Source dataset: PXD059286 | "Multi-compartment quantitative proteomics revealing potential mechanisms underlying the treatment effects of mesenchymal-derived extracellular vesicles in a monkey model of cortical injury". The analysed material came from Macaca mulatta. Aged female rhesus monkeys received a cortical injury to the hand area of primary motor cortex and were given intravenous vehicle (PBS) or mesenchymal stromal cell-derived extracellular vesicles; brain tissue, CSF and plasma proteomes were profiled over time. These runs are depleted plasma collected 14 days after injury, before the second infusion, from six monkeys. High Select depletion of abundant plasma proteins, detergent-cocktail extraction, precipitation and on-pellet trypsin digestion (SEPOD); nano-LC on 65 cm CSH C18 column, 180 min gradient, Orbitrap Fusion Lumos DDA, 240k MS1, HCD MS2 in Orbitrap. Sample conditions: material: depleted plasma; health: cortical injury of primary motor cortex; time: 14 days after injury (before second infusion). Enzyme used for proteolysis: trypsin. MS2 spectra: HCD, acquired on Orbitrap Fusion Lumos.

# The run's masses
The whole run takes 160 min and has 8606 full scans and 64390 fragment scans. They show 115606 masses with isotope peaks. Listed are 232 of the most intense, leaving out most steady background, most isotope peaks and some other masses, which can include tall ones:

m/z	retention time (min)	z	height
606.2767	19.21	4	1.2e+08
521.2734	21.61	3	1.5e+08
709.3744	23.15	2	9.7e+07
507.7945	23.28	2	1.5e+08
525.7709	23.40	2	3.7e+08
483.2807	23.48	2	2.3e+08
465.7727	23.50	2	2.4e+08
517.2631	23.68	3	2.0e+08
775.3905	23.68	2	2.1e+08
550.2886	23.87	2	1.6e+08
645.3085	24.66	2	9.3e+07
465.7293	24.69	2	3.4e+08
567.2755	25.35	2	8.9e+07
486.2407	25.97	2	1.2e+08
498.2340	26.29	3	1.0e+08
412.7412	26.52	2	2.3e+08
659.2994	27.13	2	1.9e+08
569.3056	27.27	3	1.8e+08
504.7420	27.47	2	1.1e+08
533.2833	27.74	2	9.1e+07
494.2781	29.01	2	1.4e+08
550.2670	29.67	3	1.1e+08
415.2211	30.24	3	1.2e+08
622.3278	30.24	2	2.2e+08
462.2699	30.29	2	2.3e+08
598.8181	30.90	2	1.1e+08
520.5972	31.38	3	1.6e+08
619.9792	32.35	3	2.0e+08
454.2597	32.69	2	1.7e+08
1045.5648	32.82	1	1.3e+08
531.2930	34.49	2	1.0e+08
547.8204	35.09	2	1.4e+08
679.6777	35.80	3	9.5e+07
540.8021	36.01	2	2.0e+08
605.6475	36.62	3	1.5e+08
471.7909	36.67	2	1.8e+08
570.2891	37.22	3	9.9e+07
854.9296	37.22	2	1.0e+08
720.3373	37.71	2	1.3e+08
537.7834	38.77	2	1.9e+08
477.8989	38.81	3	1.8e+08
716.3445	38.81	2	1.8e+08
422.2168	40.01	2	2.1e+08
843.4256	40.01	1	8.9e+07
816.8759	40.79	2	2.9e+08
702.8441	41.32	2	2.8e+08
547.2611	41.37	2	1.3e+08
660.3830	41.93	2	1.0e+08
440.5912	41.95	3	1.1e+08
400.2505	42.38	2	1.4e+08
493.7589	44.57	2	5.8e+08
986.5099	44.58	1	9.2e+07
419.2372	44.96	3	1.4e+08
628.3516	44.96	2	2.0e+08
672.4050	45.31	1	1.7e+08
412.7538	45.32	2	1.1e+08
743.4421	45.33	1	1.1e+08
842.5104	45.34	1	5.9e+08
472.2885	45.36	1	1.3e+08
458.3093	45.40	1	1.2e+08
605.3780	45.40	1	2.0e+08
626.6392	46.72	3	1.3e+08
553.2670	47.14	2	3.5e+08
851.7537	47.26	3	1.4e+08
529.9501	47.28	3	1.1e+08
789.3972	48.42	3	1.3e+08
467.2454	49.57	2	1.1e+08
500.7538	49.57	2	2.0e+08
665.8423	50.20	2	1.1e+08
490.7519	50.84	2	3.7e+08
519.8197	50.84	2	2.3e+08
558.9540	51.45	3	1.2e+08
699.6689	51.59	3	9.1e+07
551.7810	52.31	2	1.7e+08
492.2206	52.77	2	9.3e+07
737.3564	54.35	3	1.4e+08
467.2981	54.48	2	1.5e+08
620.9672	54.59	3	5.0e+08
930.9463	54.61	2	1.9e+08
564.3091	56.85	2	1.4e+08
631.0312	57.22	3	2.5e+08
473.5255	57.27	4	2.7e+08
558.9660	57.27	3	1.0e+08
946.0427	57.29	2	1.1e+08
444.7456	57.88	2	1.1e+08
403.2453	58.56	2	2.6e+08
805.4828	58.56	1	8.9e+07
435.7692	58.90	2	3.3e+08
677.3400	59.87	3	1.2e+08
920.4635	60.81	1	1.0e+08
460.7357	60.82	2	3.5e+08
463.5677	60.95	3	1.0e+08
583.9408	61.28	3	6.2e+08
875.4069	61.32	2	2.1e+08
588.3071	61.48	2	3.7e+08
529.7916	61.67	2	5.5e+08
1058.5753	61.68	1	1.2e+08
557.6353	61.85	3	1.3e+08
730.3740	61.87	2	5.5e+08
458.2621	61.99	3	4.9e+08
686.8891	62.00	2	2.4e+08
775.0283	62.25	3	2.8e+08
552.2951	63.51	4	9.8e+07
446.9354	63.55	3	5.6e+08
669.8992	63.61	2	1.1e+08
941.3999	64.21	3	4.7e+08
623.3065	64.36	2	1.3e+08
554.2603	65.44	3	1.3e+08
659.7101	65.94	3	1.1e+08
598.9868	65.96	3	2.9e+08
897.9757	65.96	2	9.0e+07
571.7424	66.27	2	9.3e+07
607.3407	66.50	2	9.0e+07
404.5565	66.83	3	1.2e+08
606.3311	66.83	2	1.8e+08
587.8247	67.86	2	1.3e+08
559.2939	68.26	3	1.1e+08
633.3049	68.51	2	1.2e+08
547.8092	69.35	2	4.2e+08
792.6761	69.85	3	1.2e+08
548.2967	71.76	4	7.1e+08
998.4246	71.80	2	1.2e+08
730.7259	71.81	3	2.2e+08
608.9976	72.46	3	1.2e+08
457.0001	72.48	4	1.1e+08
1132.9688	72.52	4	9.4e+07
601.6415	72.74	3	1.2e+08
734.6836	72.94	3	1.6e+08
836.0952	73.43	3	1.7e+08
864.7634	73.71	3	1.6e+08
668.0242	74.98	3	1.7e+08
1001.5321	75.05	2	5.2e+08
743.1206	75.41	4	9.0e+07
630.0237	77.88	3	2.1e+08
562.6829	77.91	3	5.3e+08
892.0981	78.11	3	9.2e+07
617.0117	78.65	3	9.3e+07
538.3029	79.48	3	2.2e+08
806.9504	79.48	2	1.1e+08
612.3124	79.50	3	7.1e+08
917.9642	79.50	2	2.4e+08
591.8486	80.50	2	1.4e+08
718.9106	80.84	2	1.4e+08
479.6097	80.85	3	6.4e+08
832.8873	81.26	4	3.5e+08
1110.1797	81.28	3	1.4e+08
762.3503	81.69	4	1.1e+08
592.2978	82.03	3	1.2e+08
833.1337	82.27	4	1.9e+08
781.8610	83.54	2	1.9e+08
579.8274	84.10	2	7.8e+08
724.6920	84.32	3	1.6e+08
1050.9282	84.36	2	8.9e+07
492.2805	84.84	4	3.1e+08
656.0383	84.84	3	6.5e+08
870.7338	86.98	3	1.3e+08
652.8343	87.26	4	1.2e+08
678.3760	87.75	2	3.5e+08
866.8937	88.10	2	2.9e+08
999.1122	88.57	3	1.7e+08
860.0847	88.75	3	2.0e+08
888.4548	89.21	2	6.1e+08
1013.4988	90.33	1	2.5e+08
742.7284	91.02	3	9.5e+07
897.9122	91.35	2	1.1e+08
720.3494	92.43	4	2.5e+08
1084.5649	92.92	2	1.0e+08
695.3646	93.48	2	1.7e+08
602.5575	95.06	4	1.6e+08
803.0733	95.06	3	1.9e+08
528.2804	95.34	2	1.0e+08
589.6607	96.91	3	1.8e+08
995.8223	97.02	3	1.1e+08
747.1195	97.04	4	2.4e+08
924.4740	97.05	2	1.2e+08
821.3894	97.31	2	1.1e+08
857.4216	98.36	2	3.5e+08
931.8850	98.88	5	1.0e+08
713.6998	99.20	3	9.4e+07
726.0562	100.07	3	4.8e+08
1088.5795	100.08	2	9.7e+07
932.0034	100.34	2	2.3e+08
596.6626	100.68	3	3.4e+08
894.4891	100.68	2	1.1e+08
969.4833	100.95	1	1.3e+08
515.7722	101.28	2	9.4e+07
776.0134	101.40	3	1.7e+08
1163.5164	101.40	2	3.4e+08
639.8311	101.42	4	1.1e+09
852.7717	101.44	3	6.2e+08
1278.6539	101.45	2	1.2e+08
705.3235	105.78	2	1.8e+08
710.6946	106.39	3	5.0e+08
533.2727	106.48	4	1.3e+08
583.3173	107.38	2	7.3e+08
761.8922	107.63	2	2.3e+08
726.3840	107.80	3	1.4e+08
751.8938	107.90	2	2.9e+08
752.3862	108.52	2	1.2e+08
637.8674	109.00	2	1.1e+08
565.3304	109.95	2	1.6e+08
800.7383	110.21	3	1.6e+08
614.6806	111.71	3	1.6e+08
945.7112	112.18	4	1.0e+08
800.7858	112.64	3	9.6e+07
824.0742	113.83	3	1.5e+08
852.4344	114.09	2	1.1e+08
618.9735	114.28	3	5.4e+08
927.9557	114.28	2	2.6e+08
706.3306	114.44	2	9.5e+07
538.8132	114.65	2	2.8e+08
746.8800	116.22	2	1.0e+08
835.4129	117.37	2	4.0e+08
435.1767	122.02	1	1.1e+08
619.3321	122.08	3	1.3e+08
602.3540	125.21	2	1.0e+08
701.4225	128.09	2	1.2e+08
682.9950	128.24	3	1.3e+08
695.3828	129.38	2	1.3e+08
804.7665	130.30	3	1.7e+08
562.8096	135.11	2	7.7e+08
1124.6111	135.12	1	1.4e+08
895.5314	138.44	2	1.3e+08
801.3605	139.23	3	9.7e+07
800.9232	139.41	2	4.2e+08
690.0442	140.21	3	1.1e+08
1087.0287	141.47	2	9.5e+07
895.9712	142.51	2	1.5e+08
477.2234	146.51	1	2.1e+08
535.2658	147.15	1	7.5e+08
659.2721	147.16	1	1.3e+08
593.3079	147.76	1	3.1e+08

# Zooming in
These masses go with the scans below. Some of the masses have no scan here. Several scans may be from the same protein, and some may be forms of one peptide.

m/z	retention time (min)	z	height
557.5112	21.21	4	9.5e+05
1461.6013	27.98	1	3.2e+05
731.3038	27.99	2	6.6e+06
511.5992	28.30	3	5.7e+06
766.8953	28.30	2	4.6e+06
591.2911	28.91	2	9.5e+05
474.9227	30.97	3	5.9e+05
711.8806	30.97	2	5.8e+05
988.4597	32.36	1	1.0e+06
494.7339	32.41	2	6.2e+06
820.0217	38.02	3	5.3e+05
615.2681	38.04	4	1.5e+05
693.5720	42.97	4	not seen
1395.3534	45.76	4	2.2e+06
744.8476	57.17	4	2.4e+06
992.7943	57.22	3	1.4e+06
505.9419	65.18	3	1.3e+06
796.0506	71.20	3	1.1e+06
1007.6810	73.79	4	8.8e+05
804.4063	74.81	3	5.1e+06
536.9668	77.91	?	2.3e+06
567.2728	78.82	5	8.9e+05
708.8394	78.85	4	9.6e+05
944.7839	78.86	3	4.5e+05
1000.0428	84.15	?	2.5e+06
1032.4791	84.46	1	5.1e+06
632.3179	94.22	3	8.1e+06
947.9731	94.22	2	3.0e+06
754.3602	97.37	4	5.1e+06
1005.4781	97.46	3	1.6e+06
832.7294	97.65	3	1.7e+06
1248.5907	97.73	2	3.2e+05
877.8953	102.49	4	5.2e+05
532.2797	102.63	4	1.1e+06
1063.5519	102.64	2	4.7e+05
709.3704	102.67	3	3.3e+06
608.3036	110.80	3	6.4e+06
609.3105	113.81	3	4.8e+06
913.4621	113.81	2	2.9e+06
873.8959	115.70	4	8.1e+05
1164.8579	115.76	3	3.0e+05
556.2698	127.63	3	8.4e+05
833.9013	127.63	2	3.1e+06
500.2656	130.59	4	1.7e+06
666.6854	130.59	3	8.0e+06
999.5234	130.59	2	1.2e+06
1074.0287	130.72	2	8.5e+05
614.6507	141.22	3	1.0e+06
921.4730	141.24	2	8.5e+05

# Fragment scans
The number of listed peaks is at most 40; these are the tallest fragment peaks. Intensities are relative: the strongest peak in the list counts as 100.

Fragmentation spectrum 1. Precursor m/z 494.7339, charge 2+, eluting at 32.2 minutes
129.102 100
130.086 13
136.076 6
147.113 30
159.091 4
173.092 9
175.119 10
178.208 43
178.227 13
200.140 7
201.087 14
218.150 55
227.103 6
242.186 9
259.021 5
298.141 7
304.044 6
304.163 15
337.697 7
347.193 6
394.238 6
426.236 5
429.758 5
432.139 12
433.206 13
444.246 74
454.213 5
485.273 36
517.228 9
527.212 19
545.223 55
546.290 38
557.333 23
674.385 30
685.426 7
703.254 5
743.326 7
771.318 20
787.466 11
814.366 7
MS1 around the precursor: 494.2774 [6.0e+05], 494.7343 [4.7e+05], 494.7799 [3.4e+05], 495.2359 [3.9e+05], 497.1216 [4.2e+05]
Proposed peptide: C[Pyro-carbamidomethyl]C[Carbamidomethyl]KLPEAK (90%)
Protein: Albumin (ALB, Q28522)
Explained peaks:
129.102  y1-H2O
130.086  y1-NH3
147.113  y1
173.092  EA-CO internal
200.140  y2-H2O
201.087  EA internal
218.150  y2
227.103  PE internal
242.186  KL internal
298.141  PEA internal
304.044  b2
347.193  y3
426.236  y4-H2O
432.139  b3
444.246  y4
517.228  a4
527.212  b4-H2O
545.223  b4
557.333  y5
685.426  y6
743.326  a6
771.318  b6

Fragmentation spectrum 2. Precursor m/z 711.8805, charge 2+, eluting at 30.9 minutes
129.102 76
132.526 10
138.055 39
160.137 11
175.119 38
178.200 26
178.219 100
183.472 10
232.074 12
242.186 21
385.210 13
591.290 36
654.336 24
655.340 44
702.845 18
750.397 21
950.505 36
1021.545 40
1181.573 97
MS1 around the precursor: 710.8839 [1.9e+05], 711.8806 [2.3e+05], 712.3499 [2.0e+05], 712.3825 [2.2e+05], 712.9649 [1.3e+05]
Proposed peptide: LKC[Carbamidomethyl]ASLQKFGDR (99%)
Protein: Albumin (ALB, Q28522)
Explained peaks:
175.119  y1
232.074  C[Carbamidomethyl]A internal
242.186  b2
591.290  y10 2+
655.340  y11 2+
750.397  y6
950.505  y8
1021.545  y9
1181.573  y10

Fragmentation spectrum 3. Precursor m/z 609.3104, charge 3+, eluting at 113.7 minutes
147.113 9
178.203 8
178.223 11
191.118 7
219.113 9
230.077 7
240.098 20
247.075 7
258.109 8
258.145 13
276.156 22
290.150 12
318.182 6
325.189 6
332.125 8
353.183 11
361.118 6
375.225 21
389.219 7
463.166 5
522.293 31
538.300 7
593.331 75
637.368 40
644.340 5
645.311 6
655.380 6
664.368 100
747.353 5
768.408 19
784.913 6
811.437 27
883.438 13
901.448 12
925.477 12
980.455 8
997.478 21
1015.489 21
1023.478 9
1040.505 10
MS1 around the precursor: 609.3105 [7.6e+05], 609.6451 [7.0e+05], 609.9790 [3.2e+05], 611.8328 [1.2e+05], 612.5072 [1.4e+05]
Proposed peptide: EQLKGVMDNFAAFVEK (99%)
Protein: Albumin (ALB, Q28522)
Explained peaks:
147.113  y1
191.118  FA-CO internal
219.113  FA internal
230.077  DN internal
240.098  b2-H2O
247.075  MD internal
258.109  b2
258.145  y2-H2O
276.156  y2
290.150  FAA internal
318.182  AFV internal
353.183  b3-H2O
361.118  MDN internal
375.225  y3
389.219  AAFV internal
522.293  y4
538.300  b5-H2O
593.331  y5
637.368  b6-H2O
655.380  b6
664.368  y6
768.408  b7-H2O
784.913  y14 2+
811.437  y7
883.438  b8-H2O
901.448  b8
925.477  y8
997.478  b9-H2O
1015.489  b9
1023.478  y9-NH3
1040.505  y9

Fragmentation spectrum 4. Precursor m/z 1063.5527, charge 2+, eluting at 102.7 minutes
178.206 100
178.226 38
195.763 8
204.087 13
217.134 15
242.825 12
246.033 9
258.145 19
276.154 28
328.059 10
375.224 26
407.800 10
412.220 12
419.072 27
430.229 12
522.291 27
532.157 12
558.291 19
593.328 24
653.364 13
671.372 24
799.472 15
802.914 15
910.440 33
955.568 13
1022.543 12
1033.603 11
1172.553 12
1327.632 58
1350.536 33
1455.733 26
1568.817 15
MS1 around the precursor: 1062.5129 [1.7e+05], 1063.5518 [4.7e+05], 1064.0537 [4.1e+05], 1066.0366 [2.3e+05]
Against scan 3, this peptide measures about 300.18 Da heavier. Shared peaks include scan 3's y2, y3, y4 and y5. Shifted by that mass: that scan's b2 to 558.291 (b5 here), b6 to 955.568 (b9 here).
Proposed peptide: ATKEQLKGVMDNFAAFVEK (99%)
Protein: Albumin (ALB, Q28522)
Explained peaks:
258.145  y2-H2O
276.154  y2
375.224  y3
412.220  b4-H2O
430.229  b4
522.291  y4
558.291  b5
593.328  y5
653.364  b6-H2O
671.372  b6
799.472  b7
802.914  b15 2+
955.568  b9
1327.632  y12
1455.733  y13
1568.817  y14

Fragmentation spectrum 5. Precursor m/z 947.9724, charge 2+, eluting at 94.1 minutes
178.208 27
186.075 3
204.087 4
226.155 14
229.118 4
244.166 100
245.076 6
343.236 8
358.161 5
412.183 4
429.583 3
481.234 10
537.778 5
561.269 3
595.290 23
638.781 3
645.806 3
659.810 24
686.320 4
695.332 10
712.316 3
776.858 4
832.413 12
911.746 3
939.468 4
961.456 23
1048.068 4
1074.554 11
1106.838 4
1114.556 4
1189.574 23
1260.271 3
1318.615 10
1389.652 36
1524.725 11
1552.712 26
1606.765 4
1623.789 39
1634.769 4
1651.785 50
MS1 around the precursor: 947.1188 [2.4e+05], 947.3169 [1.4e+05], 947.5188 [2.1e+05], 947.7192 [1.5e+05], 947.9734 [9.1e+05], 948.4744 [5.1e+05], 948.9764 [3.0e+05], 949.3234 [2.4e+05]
Proposed peptide: RPC[Carbamidomethyl]FSALELDEAYVPK (99%)
Protein: Albumin (ALB, Q28522)
Explained peaks:
226.155  y2-H2O
229.118  LD internal
244.166  y2
245.076  DE internal
343.236  y3
358.161  ELD internal
481.234  b8 2+
537.778  b9 2+
561.269  b4
595.290  b10 2+
659.810  b11 2+
686.320  b12-H2O 2+
695.332  b12 2+
776.858  b13 2+
832.413  b7
939.468  precursor-NH3 2+
961.456  b8
1074.554  b9
1189.574  b10
1318.615  b11
1389.652  b12
1524.725  a13
1552.712  b13
1623.789  y14-H2O
1634.769  b14-NH3
1651.785  b14

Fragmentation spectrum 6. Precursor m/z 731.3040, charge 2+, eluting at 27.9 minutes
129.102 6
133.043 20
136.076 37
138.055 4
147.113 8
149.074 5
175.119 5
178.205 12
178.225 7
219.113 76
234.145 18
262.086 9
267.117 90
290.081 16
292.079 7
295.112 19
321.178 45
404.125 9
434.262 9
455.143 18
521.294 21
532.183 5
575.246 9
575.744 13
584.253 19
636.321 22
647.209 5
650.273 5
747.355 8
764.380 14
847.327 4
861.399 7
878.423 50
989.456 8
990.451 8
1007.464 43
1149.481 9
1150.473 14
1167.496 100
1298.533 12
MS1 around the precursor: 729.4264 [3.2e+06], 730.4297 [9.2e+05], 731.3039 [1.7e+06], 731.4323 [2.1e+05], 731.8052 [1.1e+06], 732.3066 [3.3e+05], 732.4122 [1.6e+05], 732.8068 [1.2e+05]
Proposed peptide: YMC[Carbamidomethyl]ENQDSISSK (99%)
Protein: Albumin (ALB, Q28522)
Explained peaks:
129.102  y1-H2O
133.043  immonium C(cam)
136.076  immonium Y
147.113  y1
234.145  y2
262.086  C[Carbamidomethyl]E-CO internal
267.117  a2
290.081  C[Carbamidomethyl]E internal
292.079  MC[Carbamidomethyl] internal
295.112  b2
321.178  y3
404.125  C[Carbamidomethyl]EN internal
434.262  y4
455.143  b3
521.294  y5
532.183  C[Carbamidomethyl]ENQ internal
575.246  y10-H2O 2+
575.744  y10-NH3 2+
584.253  y10 2+
636.321  y6
747.355  y7-NH3
764.380  y7
861.399  y8-NH3
878.423  y8
989.456  y9-H2O
990.451  y9-H2O 13C
1007.464  y9
1149.481  y10-H2O
1150.473  y10-NH3
1167.496  y10
1298.533  y11

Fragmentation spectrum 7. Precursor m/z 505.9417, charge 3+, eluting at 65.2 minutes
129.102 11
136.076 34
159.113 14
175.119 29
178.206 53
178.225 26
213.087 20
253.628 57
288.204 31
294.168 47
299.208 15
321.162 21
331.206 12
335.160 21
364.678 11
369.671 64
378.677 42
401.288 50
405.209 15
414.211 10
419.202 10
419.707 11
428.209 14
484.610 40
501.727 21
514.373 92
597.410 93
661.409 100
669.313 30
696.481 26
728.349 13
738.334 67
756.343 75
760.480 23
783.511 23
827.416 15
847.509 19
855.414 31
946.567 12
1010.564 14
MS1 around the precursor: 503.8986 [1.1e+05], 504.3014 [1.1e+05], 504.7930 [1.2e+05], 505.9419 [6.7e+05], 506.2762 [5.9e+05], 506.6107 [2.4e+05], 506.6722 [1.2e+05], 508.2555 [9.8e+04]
Proposed peptide: RHPDYSVM[Oxidation]LLLR (99%)
Protein: Albumin (ALB, Q28522)
Explained peaks:
136.076  immonium Y
175.119  y1
213.087  PD internal
253.628  b4 2+
288.204  y2
294.168  b2
299.208  y5-CH4SO 2+
331.206  y5 2+
335.160  b5 2+
369.671  b6-H2O 2+
378.677  b6 2+
401.288  y3
419.202  b7-H2O 2+
428.209  b7 2+
484.610  precursor-CH4SO 3+
501.727  b8 2+
514.373  y4
597.410  y5-CH4SO
661.409  y5
669.313  b5
696.481  y6-CH4SO
728.349  a6
738.334  b6-H2O
756.343  b6
760.480  y6
783.511  y7-CH4SO
827.416  a7
847.509  y7
855.414  b7
1010.564  y8

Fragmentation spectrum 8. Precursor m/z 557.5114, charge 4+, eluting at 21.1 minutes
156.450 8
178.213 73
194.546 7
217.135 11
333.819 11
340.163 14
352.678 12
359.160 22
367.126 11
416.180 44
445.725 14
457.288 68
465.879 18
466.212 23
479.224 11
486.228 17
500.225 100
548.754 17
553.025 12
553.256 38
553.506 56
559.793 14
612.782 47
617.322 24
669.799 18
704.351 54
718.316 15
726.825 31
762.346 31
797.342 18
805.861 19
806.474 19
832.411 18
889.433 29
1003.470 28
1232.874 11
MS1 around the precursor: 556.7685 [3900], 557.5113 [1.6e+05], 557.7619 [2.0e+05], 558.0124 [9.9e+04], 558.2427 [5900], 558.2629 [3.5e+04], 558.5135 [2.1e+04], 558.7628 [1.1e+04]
Proposed peptide: unassigned

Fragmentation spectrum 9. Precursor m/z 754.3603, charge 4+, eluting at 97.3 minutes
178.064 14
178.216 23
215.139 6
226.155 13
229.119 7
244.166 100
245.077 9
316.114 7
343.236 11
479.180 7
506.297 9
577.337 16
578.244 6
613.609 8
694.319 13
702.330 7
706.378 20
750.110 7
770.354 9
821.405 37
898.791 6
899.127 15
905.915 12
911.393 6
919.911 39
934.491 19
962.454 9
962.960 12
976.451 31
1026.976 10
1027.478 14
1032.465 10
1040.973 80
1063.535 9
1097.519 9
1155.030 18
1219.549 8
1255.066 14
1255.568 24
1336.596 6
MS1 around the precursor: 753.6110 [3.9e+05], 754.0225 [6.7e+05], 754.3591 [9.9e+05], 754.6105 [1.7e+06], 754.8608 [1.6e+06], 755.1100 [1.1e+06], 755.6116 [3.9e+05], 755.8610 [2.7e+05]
Against scan 5, the neutral mass is about 1119.48 Da heavier. The peaks in common include scan 5's y2 and y3. Shifted by that mass, divided by the ion's charge: scan 5's b8 2+ to 1040.973 (b17 2+ here), b9 2+ to 1097.519 (b18 2+ here), b10 2+ to 1155.030 (b19 2+ here), b11 2+ to 1219.549 (b20 2+ here), b12 2+ to 1255.066 (b21 2+ here).
Proposed peptide: C[Carbamidomethyl]C[Carbamidomethyl]TESLVNRRPC[Carbamidomethyl]FSALELDEAYVPK (90%)
Protein: Albumin (ALB, Q28522)
Explained peaks:
226.155  y2-H2O
229.119  LD internal
244.166  y2
245.077  DE internal
316.114  DEA internal
343.236  y3
479.180  DEAY internal
506.297  y4
577.337  y5
613.609  b15 3+
694.319  b17 3+
706.378  y6
750.110  precursor-NH3 4+
770.354  b19 3+
821.405  y7
898.791  y23 3+
899.127  y23 3+ 13C
911.393  b15-NH3 2+
919.911  b15 2+
934.491  y8
976.451  b16 2+
1032.465  b17-NH3 2+
1040.973  b17 2+
1063.535  y9
1097.519  b18 2+
1155.030  b19 2+
1219.549  b20 2+
1255.066  b21 2+
1255.568  b21 2+ 13C
1336.596  b22 2+

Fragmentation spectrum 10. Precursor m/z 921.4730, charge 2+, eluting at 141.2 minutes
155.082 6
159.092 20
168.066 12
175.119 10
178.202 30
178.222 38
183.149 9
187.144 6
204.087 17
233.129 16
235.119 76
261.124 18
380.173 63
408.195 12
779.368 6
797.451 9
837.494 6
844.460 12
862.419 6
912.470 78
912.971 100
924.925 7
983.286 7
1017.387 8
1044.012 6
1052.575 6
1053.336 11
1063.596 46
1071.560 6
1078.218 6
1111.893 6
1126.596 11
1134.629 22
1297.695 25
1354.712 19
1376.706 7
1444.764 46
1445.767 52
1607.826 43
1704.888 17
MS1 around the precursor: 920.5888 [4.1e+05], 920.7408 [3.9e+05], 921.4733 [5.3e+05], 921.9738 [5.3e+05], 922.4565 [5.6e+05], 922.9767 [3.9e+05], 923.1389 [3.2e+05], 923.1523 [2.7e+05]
Proposed peptide: HPYFYAPELLFFAAR (99%)
Protein: Albumin (ALB, Q28522)
Explained peaks:
175.119  y1
233.129  PY-CO internal
235.119  b2
261.124  PY internal
380.173  b3-H2O
408.195  PYF internal
837.494  y7
912.470  precursor-H2O 2+
912.971  precursor-H2O 2+ 13C
1063.596  y9
1134.629  y10
1297.695  y11
1444.764  y12
1445.767  y12 13C
1607.826  y13
1704.888  y14

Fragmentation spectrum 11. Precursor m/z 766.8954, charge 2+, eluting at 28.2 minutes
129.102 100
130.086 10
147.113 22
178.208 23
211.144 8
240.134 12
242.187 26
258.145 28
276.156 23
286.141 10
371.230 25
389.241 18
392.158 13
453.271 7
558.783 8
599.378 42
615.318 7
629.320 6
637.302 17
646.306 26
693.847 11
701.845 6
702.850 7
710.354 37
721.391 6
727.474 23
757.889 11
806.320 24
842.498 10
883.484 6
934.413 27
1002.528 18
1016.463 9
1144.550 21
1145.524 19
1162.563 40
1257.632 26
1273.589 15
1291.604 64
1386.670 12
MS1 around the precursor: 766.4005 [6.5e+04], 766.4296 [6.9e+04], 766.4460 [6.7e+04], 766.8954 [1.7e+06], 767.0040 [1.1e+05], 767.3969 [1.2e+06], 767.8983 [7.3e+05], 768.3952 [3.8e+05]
Proposed peptide: LKEC[Carbamidomethyl]C[Carbamidomethyl]DKPLLEK (99%)
Protein: Albumin (ALB, Q28522)
Explained peaks:
129.102  y1-H2O
130.086  y1-NH3
147.113  y1
211.144  PL internal
242.187  b2
258.145  y2-H2O
276.156  y2
371.230  b3
389.241  y3
453.271  PLLE internal
599.378  y5
629.320  b10 2+
637.302  y10-H2O 2+
646.306  y10 2+
693.847  b11 2+
701.845  y11-NH3 2+
710.354  y11 2+
727.474  y6
757.889  precursor-H2O 2+
806.320  b6
842.498  y7
934.413  b7
1002.528  y8
1144.550  b9
1145.524  y9-NH3
1162.563  y9
1257.632  b10
1273.589  y10-H2O
1291.604  y10
1386.670  b11

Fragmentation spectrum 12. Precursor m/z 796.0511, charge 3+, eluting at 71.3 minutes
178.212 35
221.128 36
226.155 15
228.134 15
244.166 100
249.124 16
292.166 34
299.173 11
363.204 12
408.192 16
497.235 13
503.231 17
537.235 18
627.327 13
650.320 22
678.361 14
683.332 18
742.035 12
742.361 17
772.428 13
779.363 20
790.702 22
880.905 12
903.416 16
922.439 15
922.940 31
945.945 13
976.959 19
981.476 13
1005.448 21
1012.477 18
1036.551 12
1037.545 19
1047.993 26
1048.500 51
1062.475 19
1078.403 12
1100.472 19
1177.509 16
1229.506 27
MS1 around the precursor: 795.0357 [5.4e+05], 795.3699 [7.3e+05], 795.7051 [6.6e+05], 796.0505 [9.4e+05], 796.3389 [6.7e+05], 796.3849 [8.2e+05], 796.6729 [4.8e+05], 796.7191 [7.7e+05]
Proposed peptide: YKAAFAEC[Carbamidomethyl]C[Carbamidomethyl]QAADKAAC[Carbamidomethyl]LLPK (90%)
Protein: Albumin (ALB, Q28522)
Explained peaks:
226.155  y2-H2O
244.166  y2
292.166  b2
363.204  b3
772.428  y7
903.416  y16 2+
976.959  y17 2+
1012.477  y18 2+
1047.993  y19 2+
1048.500  y19 2+ 13C
1229.506  b10

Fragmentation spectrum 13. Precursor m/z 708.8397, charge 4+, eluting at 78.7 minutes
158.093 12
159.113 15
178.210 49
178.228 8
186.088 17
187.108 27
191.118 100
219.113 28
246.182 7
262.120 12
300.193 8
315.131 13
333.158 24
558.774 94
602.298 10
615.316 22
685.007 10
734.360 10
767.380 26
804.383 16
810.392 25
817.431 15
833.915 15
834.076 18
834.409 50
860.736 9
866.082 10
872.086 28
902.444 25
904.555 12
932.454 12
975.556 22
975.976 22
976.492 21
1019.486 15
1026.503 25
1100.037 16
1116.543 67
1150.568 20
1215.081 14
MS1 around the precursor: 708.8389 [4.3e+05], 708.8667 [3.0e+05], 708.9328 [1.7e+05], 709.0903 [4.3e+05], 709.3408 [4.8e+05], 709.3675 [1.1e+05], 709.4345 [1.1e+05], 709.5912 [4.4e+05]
Proposed peptide: AFNAETFTFHADMC[Carbamidomethyl]TLSEKEKQVK (90%)
Protein: Albumin (ALB, Q28522)
Explained peaks:
158.093  NA-CO internal
186.088  NA internal
191.118  a2
219.113  b2
246.182  y2
262.120  FN internal
315.131  NAE internal
333.158  b3
767.380  y19 3+
810.392  y20 3+
833.915  y14 2+
834.076  y21 3+
834.409  y21 3+ 13C
872.086  y22 3+
902.444  y15 2+
975.556  y8
975.976  y16 2+
1026.503  y17 2+
1100.037  y18 2+
1150.568  y19 2+
1215.081  y20 2+

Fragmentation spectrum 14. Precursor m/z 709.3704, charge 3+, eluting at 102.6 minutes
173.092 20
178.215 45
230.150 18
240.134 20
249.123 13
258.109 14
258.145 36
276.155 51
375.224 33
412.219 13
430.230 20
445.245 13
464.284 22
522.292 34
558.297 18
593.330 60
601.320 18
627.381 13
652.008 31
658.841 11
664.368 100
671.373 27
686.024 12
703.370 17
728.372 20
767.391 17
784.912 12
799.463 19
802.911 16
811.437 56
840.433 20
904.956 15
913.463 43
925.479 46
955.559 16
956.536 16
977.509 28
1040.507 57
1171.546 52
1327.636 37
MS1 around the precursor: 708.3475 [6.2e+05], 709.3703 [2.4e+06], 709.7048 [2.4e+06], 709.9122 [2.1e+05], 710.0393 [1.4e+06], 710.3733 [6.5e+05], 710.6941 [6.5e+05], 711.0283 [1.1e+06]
The same neutral mass as scan 4, at another charge and at about the same time. Shared peaks include that scan's b7, b9, b15 2+, y2, y3, y4, y5 and y12.
Proposed peptide: ATKEQLKGVMDNFAAFVEK (99%)
Protein: Albumin (ALB, Q28522)
Explained peaks:
173.092  b2
230.150  TK internal
258.109  EQ internal
258.145  y2-H2O
276.155  y2
375.224  y3
412.219  b4-H2O
430.230  b4
522.292  y4
593.330  y5
601.320  b11 2+
652.008  y17 3+
664.368  y6
671.373  b6
703.370  precursor-H2O 3+
728.372  y13 2+
767.391  b14 2+
784.912  y14 2+
799.463  b7
802.911  b15 2+
811.437  y7
840.433  y15-NH3 2+
904.956  y16-NH3 2+
913.463  y16 2+
925.479  y8
955.559  b9
977.509  y17 2+
1040.507  y9
1171.546  y10
1327.636  y12

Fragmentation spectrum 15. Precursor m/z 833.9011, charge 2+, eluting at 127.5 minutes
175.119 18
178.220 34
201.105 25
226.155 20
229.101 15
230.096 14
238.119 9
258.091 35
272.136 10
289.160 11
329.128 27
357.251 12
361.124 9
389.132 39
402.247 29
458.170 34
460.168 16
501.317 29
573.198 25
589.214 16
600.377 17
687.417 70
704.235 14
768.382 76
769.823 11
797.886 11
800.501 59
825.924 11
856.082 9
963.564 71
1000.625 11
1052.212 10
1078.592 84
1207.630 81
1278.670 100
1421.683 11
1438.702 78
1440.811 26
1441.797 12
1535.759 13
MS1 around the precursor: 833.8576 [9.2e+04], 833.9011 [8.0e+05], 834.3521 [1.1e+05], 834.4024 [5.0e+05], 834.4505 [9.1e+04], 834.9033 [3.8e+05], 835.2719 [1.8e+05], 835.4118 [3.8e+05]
Proposed peptide: MPC[Carbamidomethyl]AEDYLSVVLNR (99%)
Protein: Albumin (ALB, Q28522)
Explained peaks:
175.119  y1
201.105  a2
229.101  b2
230.096  PC[Carbamidomethyl]-CO internal
258.091  PC[Carbamidomethyl] internal
272.136  y2-NH3
289.160  y2
329.128  PC[Carbamidomethyl]A internal
389.132  b3
402.247  y3
458.170  PC[Carbamidomethyl]AE internal
460.168  b4
501.317  y4
573.198  PC[Carbamidomethyl]AED internal
589.214  b5
600.377  y5
687.417  y6
704.235  b6
768.382  y13 2+
800.501  y7
963.564  y8
1078.592  y9
1207.630  y10
1278.670  y11
1421.683  y12-NH3
1438.702  y12
1535.759  y13

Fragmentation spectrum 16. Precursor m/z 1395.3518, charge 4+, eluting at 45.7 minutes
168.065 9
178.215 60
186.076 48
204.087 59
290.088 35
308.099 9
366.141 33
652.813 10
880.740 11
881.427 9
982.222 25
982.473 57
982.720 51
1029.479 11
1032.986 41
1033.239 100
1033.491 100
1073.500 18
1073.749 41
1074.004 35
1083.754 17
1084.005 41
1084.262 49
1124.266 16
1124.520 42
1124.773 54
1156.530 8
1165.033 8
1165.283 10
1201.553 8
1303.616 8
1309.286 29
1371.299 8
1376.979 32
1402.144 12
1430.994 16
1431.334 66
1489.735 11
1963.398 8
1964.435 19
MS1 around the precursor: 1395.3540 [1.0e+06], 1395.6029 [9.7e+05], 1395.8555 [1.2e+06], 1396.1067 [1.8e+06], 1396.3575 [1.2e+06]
Proposed peptide: unidentified

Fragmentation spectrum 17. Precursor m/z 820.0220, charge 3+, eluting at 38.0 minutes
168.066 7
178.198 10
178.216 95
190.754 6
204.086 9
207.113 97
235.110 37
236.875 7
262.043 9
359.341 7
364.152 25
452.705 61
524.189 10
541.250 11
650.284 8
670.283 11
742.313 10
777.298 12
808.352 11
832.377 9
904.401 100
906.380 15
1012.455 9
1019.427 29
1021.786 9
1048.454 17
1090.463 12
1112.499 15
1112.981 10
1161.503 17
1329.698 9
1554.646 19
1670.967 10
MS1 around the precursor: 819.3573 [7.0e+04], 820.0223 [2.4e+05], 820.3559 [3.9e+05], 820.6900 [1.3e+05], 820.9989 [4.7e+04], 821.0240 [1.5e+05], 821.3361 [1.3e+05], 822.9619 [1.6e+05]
Proposed peptide: AYEATLEKC[Carbamidomethyl]C[Carbamidomethyl]AAADPHEC[Carbamidomethyl]YAK (90%)
Protein: Albumin (ALB, Q28522)
Explained peaks:
207.113  a2
235.110  b2
364.152  b3
452.705  y7 2+
541.250  y4
670.283  y5
904.401  y7
1012.455  y17 2+
1019.427  y8
1090.463  y9
1112.499  y19 2+
1161.503  y10
1554.646  b14

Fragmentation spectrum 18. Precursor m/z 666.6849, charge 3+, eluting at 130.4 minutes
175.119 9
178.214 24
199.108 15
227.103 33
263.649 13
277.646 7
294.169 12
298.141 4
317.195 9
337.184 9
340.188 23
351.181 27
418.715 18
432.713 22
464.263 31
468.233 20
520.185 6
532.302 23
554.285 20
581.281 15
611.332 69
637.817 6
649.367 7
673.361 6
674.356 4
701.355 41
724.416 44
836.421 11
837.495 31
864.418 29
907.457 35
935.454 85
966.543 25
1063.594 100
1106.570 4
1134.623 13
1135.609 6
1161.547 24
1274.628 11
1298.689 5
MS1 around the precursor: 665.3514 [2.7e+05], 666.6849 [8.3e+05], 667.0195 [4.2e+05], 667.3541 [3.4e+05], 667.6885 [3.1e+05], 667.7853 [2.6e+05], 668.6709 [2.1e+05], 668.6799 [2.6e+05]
Against scan 10, the neutral mass is about 156.10 Da heavier. Shared peaks include that scan's y1, y7 and y9.
Proposed peptide: RHPYFYAPELLFFAAR (99%)
Protein: Albumin (ALB, Q28522)
Explained peaks:
175.119  y1
199.108  PE-CO internal
227.103  PE internal
277.646  b4 2+
294.169  b2
298.141  APE internal
317.195  y3
340.188  PEL internal
351.181  b5 2+
432.713  b6 2+
464.263  y4
468.233  b7 2+
532.302  y9 2+
554.285  b4
581.281  b9 2+
611.332  y5
637.817  b10 2+
673.361  a5
701.355  b5
724.416  y6
836.421  a6
837.495  y7
864.418  b6
907.457  a7
935.454  b7
966.543  y8
1063.594  y9
1161.547  b9
1274.628  b10

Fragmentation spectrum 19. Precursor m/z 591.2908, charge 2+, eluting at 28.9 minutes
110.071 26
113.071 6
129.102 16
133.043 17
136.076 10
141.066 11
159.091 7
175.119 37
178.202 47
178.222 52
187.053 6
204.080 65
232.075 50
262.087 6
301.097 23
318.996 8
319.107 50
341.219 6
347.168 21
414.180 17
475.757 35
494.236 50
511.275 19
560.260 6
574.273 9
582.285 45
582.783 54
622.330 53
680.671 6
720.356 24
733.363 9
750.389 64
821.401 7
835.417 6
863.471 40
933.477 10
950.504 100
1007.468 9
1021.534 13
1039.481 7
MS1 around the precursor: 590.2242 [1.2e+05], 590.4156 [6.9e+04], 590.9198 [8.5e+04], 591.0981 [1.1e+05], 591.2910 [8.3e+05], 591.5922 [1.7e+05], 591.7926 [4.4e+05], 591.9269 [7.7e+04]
Against scan 2, this peptide measures about 241.18 Da lighter. Shared peaks include scan 2's y1, y6, y8 and y9.
Proposed peptide: C[Carbamidomethyl]ASLQKFGDR (99%)
Protein: Albumin (ALB, Q28522)
Explained peaks:
133.043  a1
175.119  y1
204.080  a2
232.075  b2
301.097  b3-H2O
319.107  b3
347.168  y3
414.180  b4-H2O
475.757  y8 2+
494.236  y4
511.275  y9 2+
582.285  precursor-H2O 2+
582.783  precursor-NH3 2+
622.330  y5
733.363  y6-NH3
750.389  y6
835.417  b7
863.471  y7
933.477  y8-NH3
950.504  y8
1007.468  b9
1021.534  y9

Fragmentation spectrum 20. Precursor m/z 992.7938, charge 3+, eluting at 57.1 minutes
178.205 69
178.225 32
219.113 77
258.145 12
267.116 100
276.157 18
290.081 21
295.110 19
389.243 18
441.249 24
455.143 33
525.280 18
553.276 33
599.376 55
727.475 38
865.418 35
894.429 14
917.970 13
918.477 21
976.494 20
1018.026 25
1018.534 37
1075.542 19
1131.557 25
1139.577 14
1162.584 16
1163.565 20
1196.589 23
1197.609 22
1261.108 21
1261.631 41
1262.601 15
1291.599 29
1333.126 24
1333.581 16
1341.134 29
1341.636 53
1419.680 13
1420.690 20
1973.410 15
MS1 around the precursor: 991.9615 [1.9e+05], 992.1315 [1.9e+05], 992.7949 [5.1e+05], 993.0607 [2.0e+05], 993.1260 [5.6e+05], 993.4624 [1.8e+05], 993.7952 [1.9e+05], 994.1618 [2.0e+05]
Proposed peptide: YMC[Carbamidomethyl]ENQDSISSKLKEC[Carbamidomethyl]C[Carbamidomethyl]DKPLLEK with an M+1 precursor (99%)
Protein: Albumin (ALB, Q28522)
Explained peaks:
258.145  y2-H2O
267.116  a2
276.157  y2
290.081  C[Carbamidomethyl]E internal
295.110  b2
389.243  y3
455.143  b3
599.376  y5
727.475  y6
917.970  y15 2+
918.477  y15 2+ 13C
1018.026  y17 2+
1018.534  y17 2+ 13C
1075.542  y18 2+
1139.577  y19 2+
1196.589  y20 2+
1261.108  y21 2+
1291.599  y10
1341.134  y22 2+
1341.636  y22 2+ 13C
1419.680  y11
1420.690  y11 13C

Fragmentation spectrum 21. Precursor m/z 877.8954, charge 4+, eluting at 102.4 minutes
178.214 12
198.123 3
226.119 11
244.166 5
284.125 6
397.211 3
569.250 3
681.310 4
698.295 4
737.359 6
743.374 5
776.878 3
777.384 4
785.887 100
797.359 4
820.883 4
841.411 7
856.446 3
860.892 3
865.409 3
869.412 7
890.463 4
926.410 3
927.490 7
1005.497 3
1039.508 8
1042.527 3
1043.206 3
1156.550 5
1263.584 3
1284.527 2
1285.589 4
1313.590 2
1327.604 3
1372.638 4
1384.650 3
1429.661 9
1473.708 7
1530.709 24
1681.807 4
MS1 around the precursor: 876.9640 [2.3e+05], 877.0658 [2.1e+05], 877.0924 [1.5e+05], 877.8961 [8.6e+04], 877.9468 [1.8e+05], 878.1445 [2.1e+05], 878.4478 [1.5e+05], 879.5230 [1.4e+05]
Proposed peptide: SHC[Carbamidomethyl]LAEVENDEM[Oxidation]PADLPSLAADYVESKDVC[Carbamidomethyl]K (90%)
Protein: Albumin (ALB, Q28522)
Explained peaks:
569.250  b5
698.295  b6
797.359  b7
841.411  y15 2+
865.409  y7
926.410  b8
1039.508  y19 2+
1284.527  b11
1313.590  y11
1384.650  y12
1681.807  y15

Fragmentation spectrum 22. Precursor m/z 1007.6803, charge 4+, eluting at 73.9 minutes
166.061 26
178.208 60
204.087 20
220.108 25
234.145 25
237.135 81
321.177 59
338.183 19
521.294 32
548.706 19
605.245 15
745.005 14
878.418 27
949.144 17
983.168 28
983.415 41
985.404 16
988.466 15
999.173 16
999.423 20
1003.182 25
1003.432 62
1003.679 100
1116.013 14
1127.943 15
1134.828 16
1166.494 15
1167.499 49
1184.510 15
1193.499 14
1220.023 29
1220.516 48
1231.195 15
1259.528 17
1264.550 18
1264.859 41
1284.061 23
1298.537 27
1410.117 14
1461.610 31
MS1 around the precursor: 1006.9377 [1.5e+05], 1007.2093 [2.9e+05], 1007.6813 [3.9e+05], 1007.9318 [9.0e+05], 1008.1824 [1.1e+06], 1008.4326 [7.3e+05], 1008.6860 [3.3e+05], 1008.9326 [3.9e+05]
Relative to scan 6, this peptide measures about 2566.10 Da heavier. The peaks in common include that scan's y2, y3, y5, y8, y10 and y11.
Proposed peptide: VHTEC[Carbamidomethyl]C[Carbamidomethyl]HGDLLEC[Carbamidomethyl]ADDRADLAKYMC[Carbamidomethyl]ENQDSISSK (90%)
Protein: Albumin (ALB, Q28522)
Explained peaks:
234.145  y2
237.135  b2
321.177  y3
338.183  b3
521.294  y5
548.706  b9 2+
605.245  b10 2+
878.418  y8
1003.182  precursor-H2O 4+
1003.432  precursor-NH3 4+
1003.679  precursor-NH3 4+ 13C
1116.013  y19 2+
1127.943  b19 2+
1167.499  y10
1184.510  b20 2+
1220.023  b21 2+
1220.516  b21 2+ 13C
1264.550  y32 3+
1284.061  b22 2+
1298.537  y11
1410.117  y24 2+
1461.610  y12

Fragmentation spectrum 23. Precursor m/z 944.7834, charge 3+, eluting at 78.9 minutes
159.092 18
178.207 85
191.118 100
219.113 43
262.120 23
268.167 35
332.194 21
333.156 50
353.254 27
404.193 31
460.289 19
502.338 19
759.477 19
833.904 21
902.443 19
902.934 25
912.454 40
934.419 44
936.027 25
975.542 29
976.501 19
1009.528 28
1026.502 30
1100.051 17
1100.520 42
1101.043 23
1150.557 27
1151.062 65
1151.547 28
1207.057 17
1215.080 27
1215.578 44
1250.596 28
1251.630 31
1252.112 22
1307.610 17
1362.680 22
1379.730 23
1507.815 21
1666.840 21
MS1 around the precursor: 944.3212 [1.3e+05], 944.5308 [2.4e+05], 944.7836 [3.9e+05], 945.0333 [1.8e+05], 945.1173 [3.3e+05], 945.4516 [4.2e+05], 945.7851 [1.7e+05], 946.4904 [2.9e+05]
Same neutral mass as scan 13, at another charge and at about the same time. Shared peaks include scan 13's b3, y8, y14 2+, y15 2+, y17 2+, y18 2+, y19 2+ and y20 2+.
Proposed peptide: AFNAETFTFHADMC[Carbamidomethyl]TLSEKEKQVK (90%)
Protein: Albumin (ALB, Q28522)
Explained peaks:
191.118  a2
219.113  b2
262.120  FN internal
333.156  b3
404.193  b4
502.338  y4
759.477  y6
833.904  y14 2+
902.443  y15 2+
975.542  y8
1026.502  y17 2+
1100.051  y18 2+
1150.557  y19 2+
1151.062  y19 2+ 13C
1215.080  y20 2+
1215.578  y20 2+ 13C
1250.596  y21 2+
1307.610  y22 2+
1666.840  y14

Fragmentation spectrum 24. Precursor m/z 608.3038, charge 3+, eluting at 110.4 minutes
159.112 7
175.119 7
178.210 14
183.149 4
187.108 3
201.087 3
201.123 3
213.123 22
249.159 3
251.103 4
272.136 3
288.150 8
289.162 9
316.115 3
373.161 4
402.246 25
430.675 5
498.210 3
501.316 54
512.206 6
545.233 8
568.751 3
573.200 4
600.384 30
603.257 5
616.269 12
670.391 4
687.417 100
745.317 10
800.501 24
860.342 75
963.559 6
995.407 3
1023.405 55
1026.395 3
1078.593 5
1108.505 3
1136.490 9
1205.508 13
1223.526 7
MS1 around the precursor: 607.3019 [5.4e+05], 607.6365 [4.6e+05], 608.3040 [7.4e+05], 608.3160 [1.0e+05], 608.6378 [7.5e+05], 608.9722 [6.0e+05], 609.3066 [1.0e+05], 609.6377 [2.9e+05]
Compared with scan 15, the neutral mass is about 156.10 Da heavier. Shared peaks include that scan's y2, y3, y4, y5, y6, y7, y8 and y9. Shifted by that mass: scan 15's b3 to 545.233 (b4 here), b4 to 616.269 (b5 here), b5 to 745.317 (b6 here), b6 to 860.342 (b7 here).
Proposed peptide: RMPC[Carbamidomethyl]AEDYLSVVLNR (99%)
Protein: Albumin (ALB, Q28522)
Explained peaks:
159.112  SV-CO internal
175.119  y1
187.108  SV internal
201.087  AE internal
201.123  LS internal
272.136  y2-NH3
288.150  b2
289.162  y2
316.115  AED internal
373.161  b6 2+
402.246  y3
430.675  b7 2+
501.316  y4
512.206  b8 2+
545.233  b4
568.751  b9 2+
573.200  PC[Carbamidomethyl]AED internal
600.384  y5
603.257  b10-H2O 2+
616.269  b5
670.391  y6-NH3
687.417  y6
745.317  b6
800.501  y7
860.342  b7
963.559  y8
995.407  a8
1023.405  b8
1078.593  y9
1136.490  b9
1205.508  b10-H2O
1223.526  b10

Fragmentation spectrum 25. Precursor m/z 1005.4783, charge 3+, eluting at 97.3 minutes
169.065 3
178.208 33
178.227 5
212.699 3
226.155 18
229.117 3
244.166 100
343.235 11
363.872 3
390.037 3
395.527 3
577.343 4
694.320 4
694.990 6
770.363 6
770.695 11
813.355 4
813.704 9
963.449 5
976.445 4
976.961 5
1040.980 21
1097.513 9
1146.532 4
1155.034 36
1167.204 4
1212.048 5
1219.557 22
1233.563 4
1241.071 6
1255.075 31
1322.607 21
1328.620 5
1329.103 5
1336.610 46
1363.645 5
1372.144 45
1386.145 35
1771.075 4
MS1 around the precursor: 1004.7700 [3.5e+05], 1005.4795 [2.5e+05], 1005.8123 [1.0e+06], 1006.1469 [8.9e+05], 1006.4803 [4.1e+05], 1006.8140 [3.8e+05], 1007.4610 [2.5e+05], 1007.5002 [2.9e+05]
Same neutral mass as scan 9, at another charge and at about the same time. Recurring here: that scan's b18 2+, b19 2+, b20 2+, b21 2+, b22 2+, y2, y3 and y5.
Proposed peptide: C[Carbamidomethyl]C[Carbamidomethyl]TESLVNRRPC[Carbamidomethyl]FSALELDEAYVPK (90%)
Protein: Albumin (ALB, Q28522)
Explained peaks:
226.155  y2-H2O
229.117  LD internal
244.166  y2
343.235  y3
577.343  y5
976.445  b16 2+
1040.980  b17 2+
1097.513  b18 2+
1146.532  b19-NH3 2+
1155.034  b19 2+
1219.557  b20 2+
1255.075  b21 2+
1336.610  b22 2+
1386.145  b23 2+

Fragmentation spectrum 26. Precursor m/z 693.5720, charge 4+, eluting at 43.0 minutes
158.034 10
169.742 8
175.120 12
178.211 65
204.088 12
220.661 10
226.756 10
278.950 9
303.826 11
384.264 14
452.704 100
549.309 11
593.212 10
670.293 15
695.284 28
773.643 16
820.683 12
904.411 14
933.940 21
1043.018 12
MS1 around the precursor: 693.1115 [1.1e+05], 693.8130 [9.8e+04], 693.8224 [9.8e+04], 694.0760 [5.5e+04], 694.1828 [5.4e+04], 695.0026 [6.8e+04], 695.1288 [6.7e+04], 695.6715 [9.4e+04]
Proposed peptide: LAKAYEATLEKC[Carbamidomethyl]C[Carbamidomethyl]AAADPHEC[Carbamidomethyl]YAK with an M+1 precursor (60%)
Protein: Albumin (ALB, Q28522), if the peptide is right
Explained peaks:
384.264  b4
452.704  y7 2+
670.293  y5
904.411  y7
933.940  b17 2+

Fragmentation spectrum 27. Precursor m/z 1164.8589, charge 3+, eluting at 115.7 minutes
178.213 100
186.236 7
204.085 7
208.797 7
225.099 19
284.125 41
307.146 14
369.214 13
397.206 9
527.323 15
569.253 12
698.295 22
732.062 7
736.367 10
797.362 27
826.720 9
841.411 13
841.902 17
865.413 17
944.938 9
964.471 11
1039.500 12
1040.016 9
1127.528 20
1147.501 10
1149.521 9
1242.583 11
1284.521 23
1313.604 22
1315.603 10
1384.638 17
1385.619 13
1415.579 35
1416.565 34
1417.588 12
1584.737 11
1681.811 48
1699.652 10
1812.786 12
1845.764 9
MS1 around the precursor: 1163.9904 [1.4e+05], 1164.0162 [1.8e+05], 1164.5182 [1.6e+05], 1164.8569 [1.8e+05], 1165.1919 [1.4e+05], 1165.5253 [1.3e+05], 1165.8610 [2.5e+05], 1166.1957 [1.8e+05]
Compared with scan 21, the neutral mass is about 16.00 Da lighter. Recurring here: that scan's b7, b11, y7, y11, y12, y15, y15 2+ and y19 2+.
Proposed peptide: SHC[Carbamidomethyl]LAEVENDEMPADLPSLAADYVESKDVC[Carbamidomethyl]K (99%)
Protein: Albumin (ALB, Q28522)
Explained peaks:
225.099  b2
284.125  PAD internal
307.146  y2
369.214  PSLA internal
397.206  PADL internal
569.253  b5
698.295  b6
736.367  y6
797.362  b7
841.411  y15 2+
865.413  y7
964.471  y8
1039.500  y19 2+
1127.528  y9
1242.583  y10
1284.521  b11
1313.604  y11
1384.638  y12
1415.579  b12
1584.737  y14
1681.811  y15

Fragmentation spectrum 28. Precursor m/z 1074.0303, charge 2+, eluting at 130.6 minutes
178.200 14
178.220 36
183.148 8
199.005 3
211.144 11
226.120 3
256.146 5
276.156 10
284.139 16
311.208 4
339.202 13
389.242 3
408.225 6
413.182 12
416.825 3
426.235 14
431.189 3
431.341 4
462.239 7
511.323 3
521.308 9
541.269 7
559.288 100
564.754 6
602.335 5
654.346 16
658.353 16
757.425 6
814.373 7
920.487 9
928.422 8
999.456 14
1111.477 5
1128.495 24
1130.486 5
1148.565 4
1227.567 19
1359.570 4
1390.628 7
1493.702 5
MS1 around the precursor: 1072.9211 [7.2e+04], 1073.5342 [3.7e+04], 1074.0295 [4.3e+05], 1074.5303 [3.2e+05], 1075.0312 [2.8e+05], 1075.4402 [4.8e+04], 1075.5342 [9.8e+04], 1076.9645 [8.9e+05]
Proposed peptide: unassigned

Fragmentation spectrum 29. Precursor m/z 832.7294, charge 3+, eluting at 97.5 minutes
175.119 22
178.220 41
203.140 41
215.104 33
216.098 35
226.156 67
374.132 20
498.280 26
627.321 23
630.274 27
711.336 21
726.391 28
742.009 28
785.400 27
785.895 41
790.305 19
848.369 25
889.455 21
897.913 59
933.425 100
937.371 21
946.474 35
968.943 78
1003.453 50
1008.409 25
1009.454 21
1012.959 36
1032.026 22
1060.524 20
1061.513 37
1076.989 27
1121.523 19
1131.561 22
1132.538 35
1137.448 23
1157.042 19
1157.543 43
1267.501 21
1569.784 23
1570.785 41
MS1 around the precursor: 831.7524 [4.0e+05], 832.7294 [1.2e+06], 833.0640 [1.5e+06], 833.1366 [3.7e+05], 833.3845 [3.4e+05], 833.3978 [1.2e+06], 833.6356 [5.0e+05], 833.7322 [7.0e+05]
Proposed peptide: ADDKEAC[Carbamidomethyl]FAEEGPKFVAASQAALA (90%)
Protein: Albumin (ALB, Q28522)
Explained peaks:
203.140  y2
630.274  b6
790.305  b7
848.369  b15 2+
897.913  b16 2+
933.425  b17 2+
937.371  b8
968.943  b18 2+
1003.453  b19-H2O 2+
1008.409  b9
1137.448  b10

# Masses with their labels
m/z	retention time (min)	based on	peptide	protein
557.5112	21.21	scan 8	no label	-
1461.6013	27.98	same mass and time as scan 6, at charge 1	YMC[Carbamidomethyl]ENQDSISSK	ALB
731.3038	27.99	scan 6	YMC[Carbamidomethyl]ENQDSISSK	ALB
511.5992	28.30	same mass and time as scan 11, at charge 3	LKEC[Carbamidomethyl]C[Carbamidomethyl]DKPLLEK	ALB
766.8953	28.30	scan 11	LKEC[Carbamidomethyl]C[Carbamidomethyl]DKPLLEK	ALB
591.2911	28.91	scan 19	C[Carbamidomethyl]ASLQKFGDR	ALB
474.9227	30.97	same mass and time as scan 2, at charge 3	LKC[Carbamidomethyl]ASLQKFGDR	ALB
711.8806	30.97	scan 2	LKC[Carbamidomethyl]ASLQKFGDR	ALB
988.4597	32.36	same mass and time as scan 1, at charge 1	C[Pyro-carbamidomethyl]C[Carbamidomethyl]KLPEAK	ALB
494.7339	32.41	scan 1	C[Pyro-carbamidomethyl]C[Carbamidomethyl]KLPEAK	ALB
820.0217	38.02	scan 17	AYEATLEKC[Carbamidomethyl]C[Carbamidomethyl]AAADPHEC[Carbamidomethyl]YAK	ALB
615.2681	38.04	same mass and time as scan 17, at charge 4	AYEATLEKC[Carbamidomethyl]C[Carbamidomethyl]AAADPHEC[Carbamidomethyl]YAK	ALB
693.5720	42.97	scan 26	LAKAYEATLEKC[Carbamidomethyl]C[Carbamidomethyl]AAADPHEC[Carbamidomethyl]YAK with an M+1 precursor (uncertain)	ALB, if the peptide is right
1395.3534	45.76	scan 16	no label	-
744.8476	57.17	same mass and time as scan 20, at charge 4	YMC[Carbamidomethyl]ENQDSISSKLKEC[Carbamidomethyl]C[Carbamidomethyl]DKPLLEK with an M+1 precursor	ALB
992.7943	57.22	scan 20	YMC[Carbamidomethyl]ENQDSISSKLKEC[Carbamidomethyl]C[Carbamidomethyl]DKPLLEK with an M+1 precursor	ALB
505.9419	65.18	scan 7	RHPDYSVM[Oxidation]LLLR	ALB
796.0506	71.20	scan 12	YKAAFAEC[Carbamidomethyl]C[Carbamidomethyl]QAADKAAC[Carbamidomethyl]LLPK	ALB
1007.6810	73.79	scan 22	VHTEC[Carbamidomethyl]C[Carbamidomethyl]HGDLLEC[Carbamidomethyl]ADDRADLAKYMC[Carbamidomethyl]ENQDSISSK	ALB
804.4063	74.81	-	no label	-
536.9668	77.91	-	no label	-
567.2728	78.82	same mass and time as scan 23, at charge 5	AFNAETFTFHADMC[Carbamidomethyl]TLSEKEKQVK	ALB
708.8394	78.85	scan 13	AFNAETFTFHADMC[Carbamidomethyl]TLSEKEKQVK	ALB
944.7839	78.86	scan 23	AFNAETFTFHADMC[Carbamidomethyl]TLSEKEKQVK	ALB
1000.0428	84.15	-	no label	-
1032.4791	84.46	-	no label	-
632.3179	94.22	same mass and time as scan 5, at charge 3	RPC[Carbamidomethyl]FSALELDEAYVPK	ALB
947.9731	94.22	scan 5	RPC[Carbamidomethyl]FSALELDEAYVPK	ALB
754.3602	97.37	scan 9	C[Carbamidomethyl]C[Carbamidomethyl]TESLVNRRPC[Carbamidomethyl]FSALELDEAYVPK	ALB
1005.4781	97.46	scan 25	C[Carbamidomethyl]C[Carbamidomethyl]TESLVNRRPC[Carbamidomethyl]FSALELDEAYVPK	ALB
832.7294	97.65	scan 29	ADDKEAC[Carbamidomethyl]FAEEGPKFVAASQAALA	ALB
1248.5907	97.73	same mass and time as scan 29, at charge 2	ADDKEAC[Carbamidomethyl]FAEEGPKFVAASQAALA	ALB
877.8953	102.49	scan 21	SHC[Carbamidomethyl]LAEVENDEM[Oxidation]PADLPSLAADYVESKDVC[Carbamidomethyl]K	ALB
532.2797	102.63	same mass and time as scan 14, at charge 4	ATKEQLKGVMDNFAAFVEK	ALB
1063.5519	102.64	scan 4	ATKEQLKGVMDNFAAFVEK	ALB
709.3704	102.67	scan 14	ATKEQLKGVMDNFAAFVEK	ALB
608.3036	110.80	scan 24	RMPC[Carbamidomethyl]AEDYLSVVLNR	ALB
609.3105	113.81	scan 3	EQLKGVMDNFAAFVEK	ALB
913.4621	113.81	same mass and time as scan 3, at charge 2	EQLKGVMDNFAAFVEK	ALB
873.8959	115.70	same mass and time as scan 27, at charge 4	SHC[Carbamidomethyl]LAEVENDEMPADLPSLAADYVESKDVC[Carbamidomethyl]K	ALB
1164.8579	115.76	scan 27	SHC[Carbamidomethyl]LAEVENDEMPADLPSLAADYVESKDVC[Carbamidomethyl]K	ALB
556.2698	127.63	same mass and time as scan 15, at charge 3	MPC[Carbamidomethyl]AEDYLSVVLNR	ALB
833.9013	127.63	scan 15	MPC[Carbamidomethyl]AEDYLSVVLNR	ALB
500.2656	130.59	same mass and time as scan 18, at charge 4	RHPYFYAPELLFFAAR	ALB
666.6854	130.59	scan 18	RHPYFYAPELLFFAAR	ALB
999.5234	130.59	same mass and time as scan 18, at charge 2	RHPYFYAPELLFFAAR	ALB
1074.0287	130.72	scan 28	no label	-
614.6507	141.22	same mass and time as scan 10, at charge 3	HPYFYAPELLFFAAR	ALB
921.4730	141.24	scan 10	HPYFYAPELLFFAAR	ALB

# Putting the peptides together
- Scans 1, 2, 3, 4, 5, 6, 7, 9, 10, 11, 12, 13, 14, 15, 17, 18, 19, 20, 21, 22, 23, 24, 25, 27 and 29: 21 peptides of Albumin (ALB, Q28522). These scans cover residues 161-197, 214-225, 257-333, 353-364, 368-388, 453-475, 492-540, 555-573 and 577-600 of its 600 residues. Scan 26 may belong here too.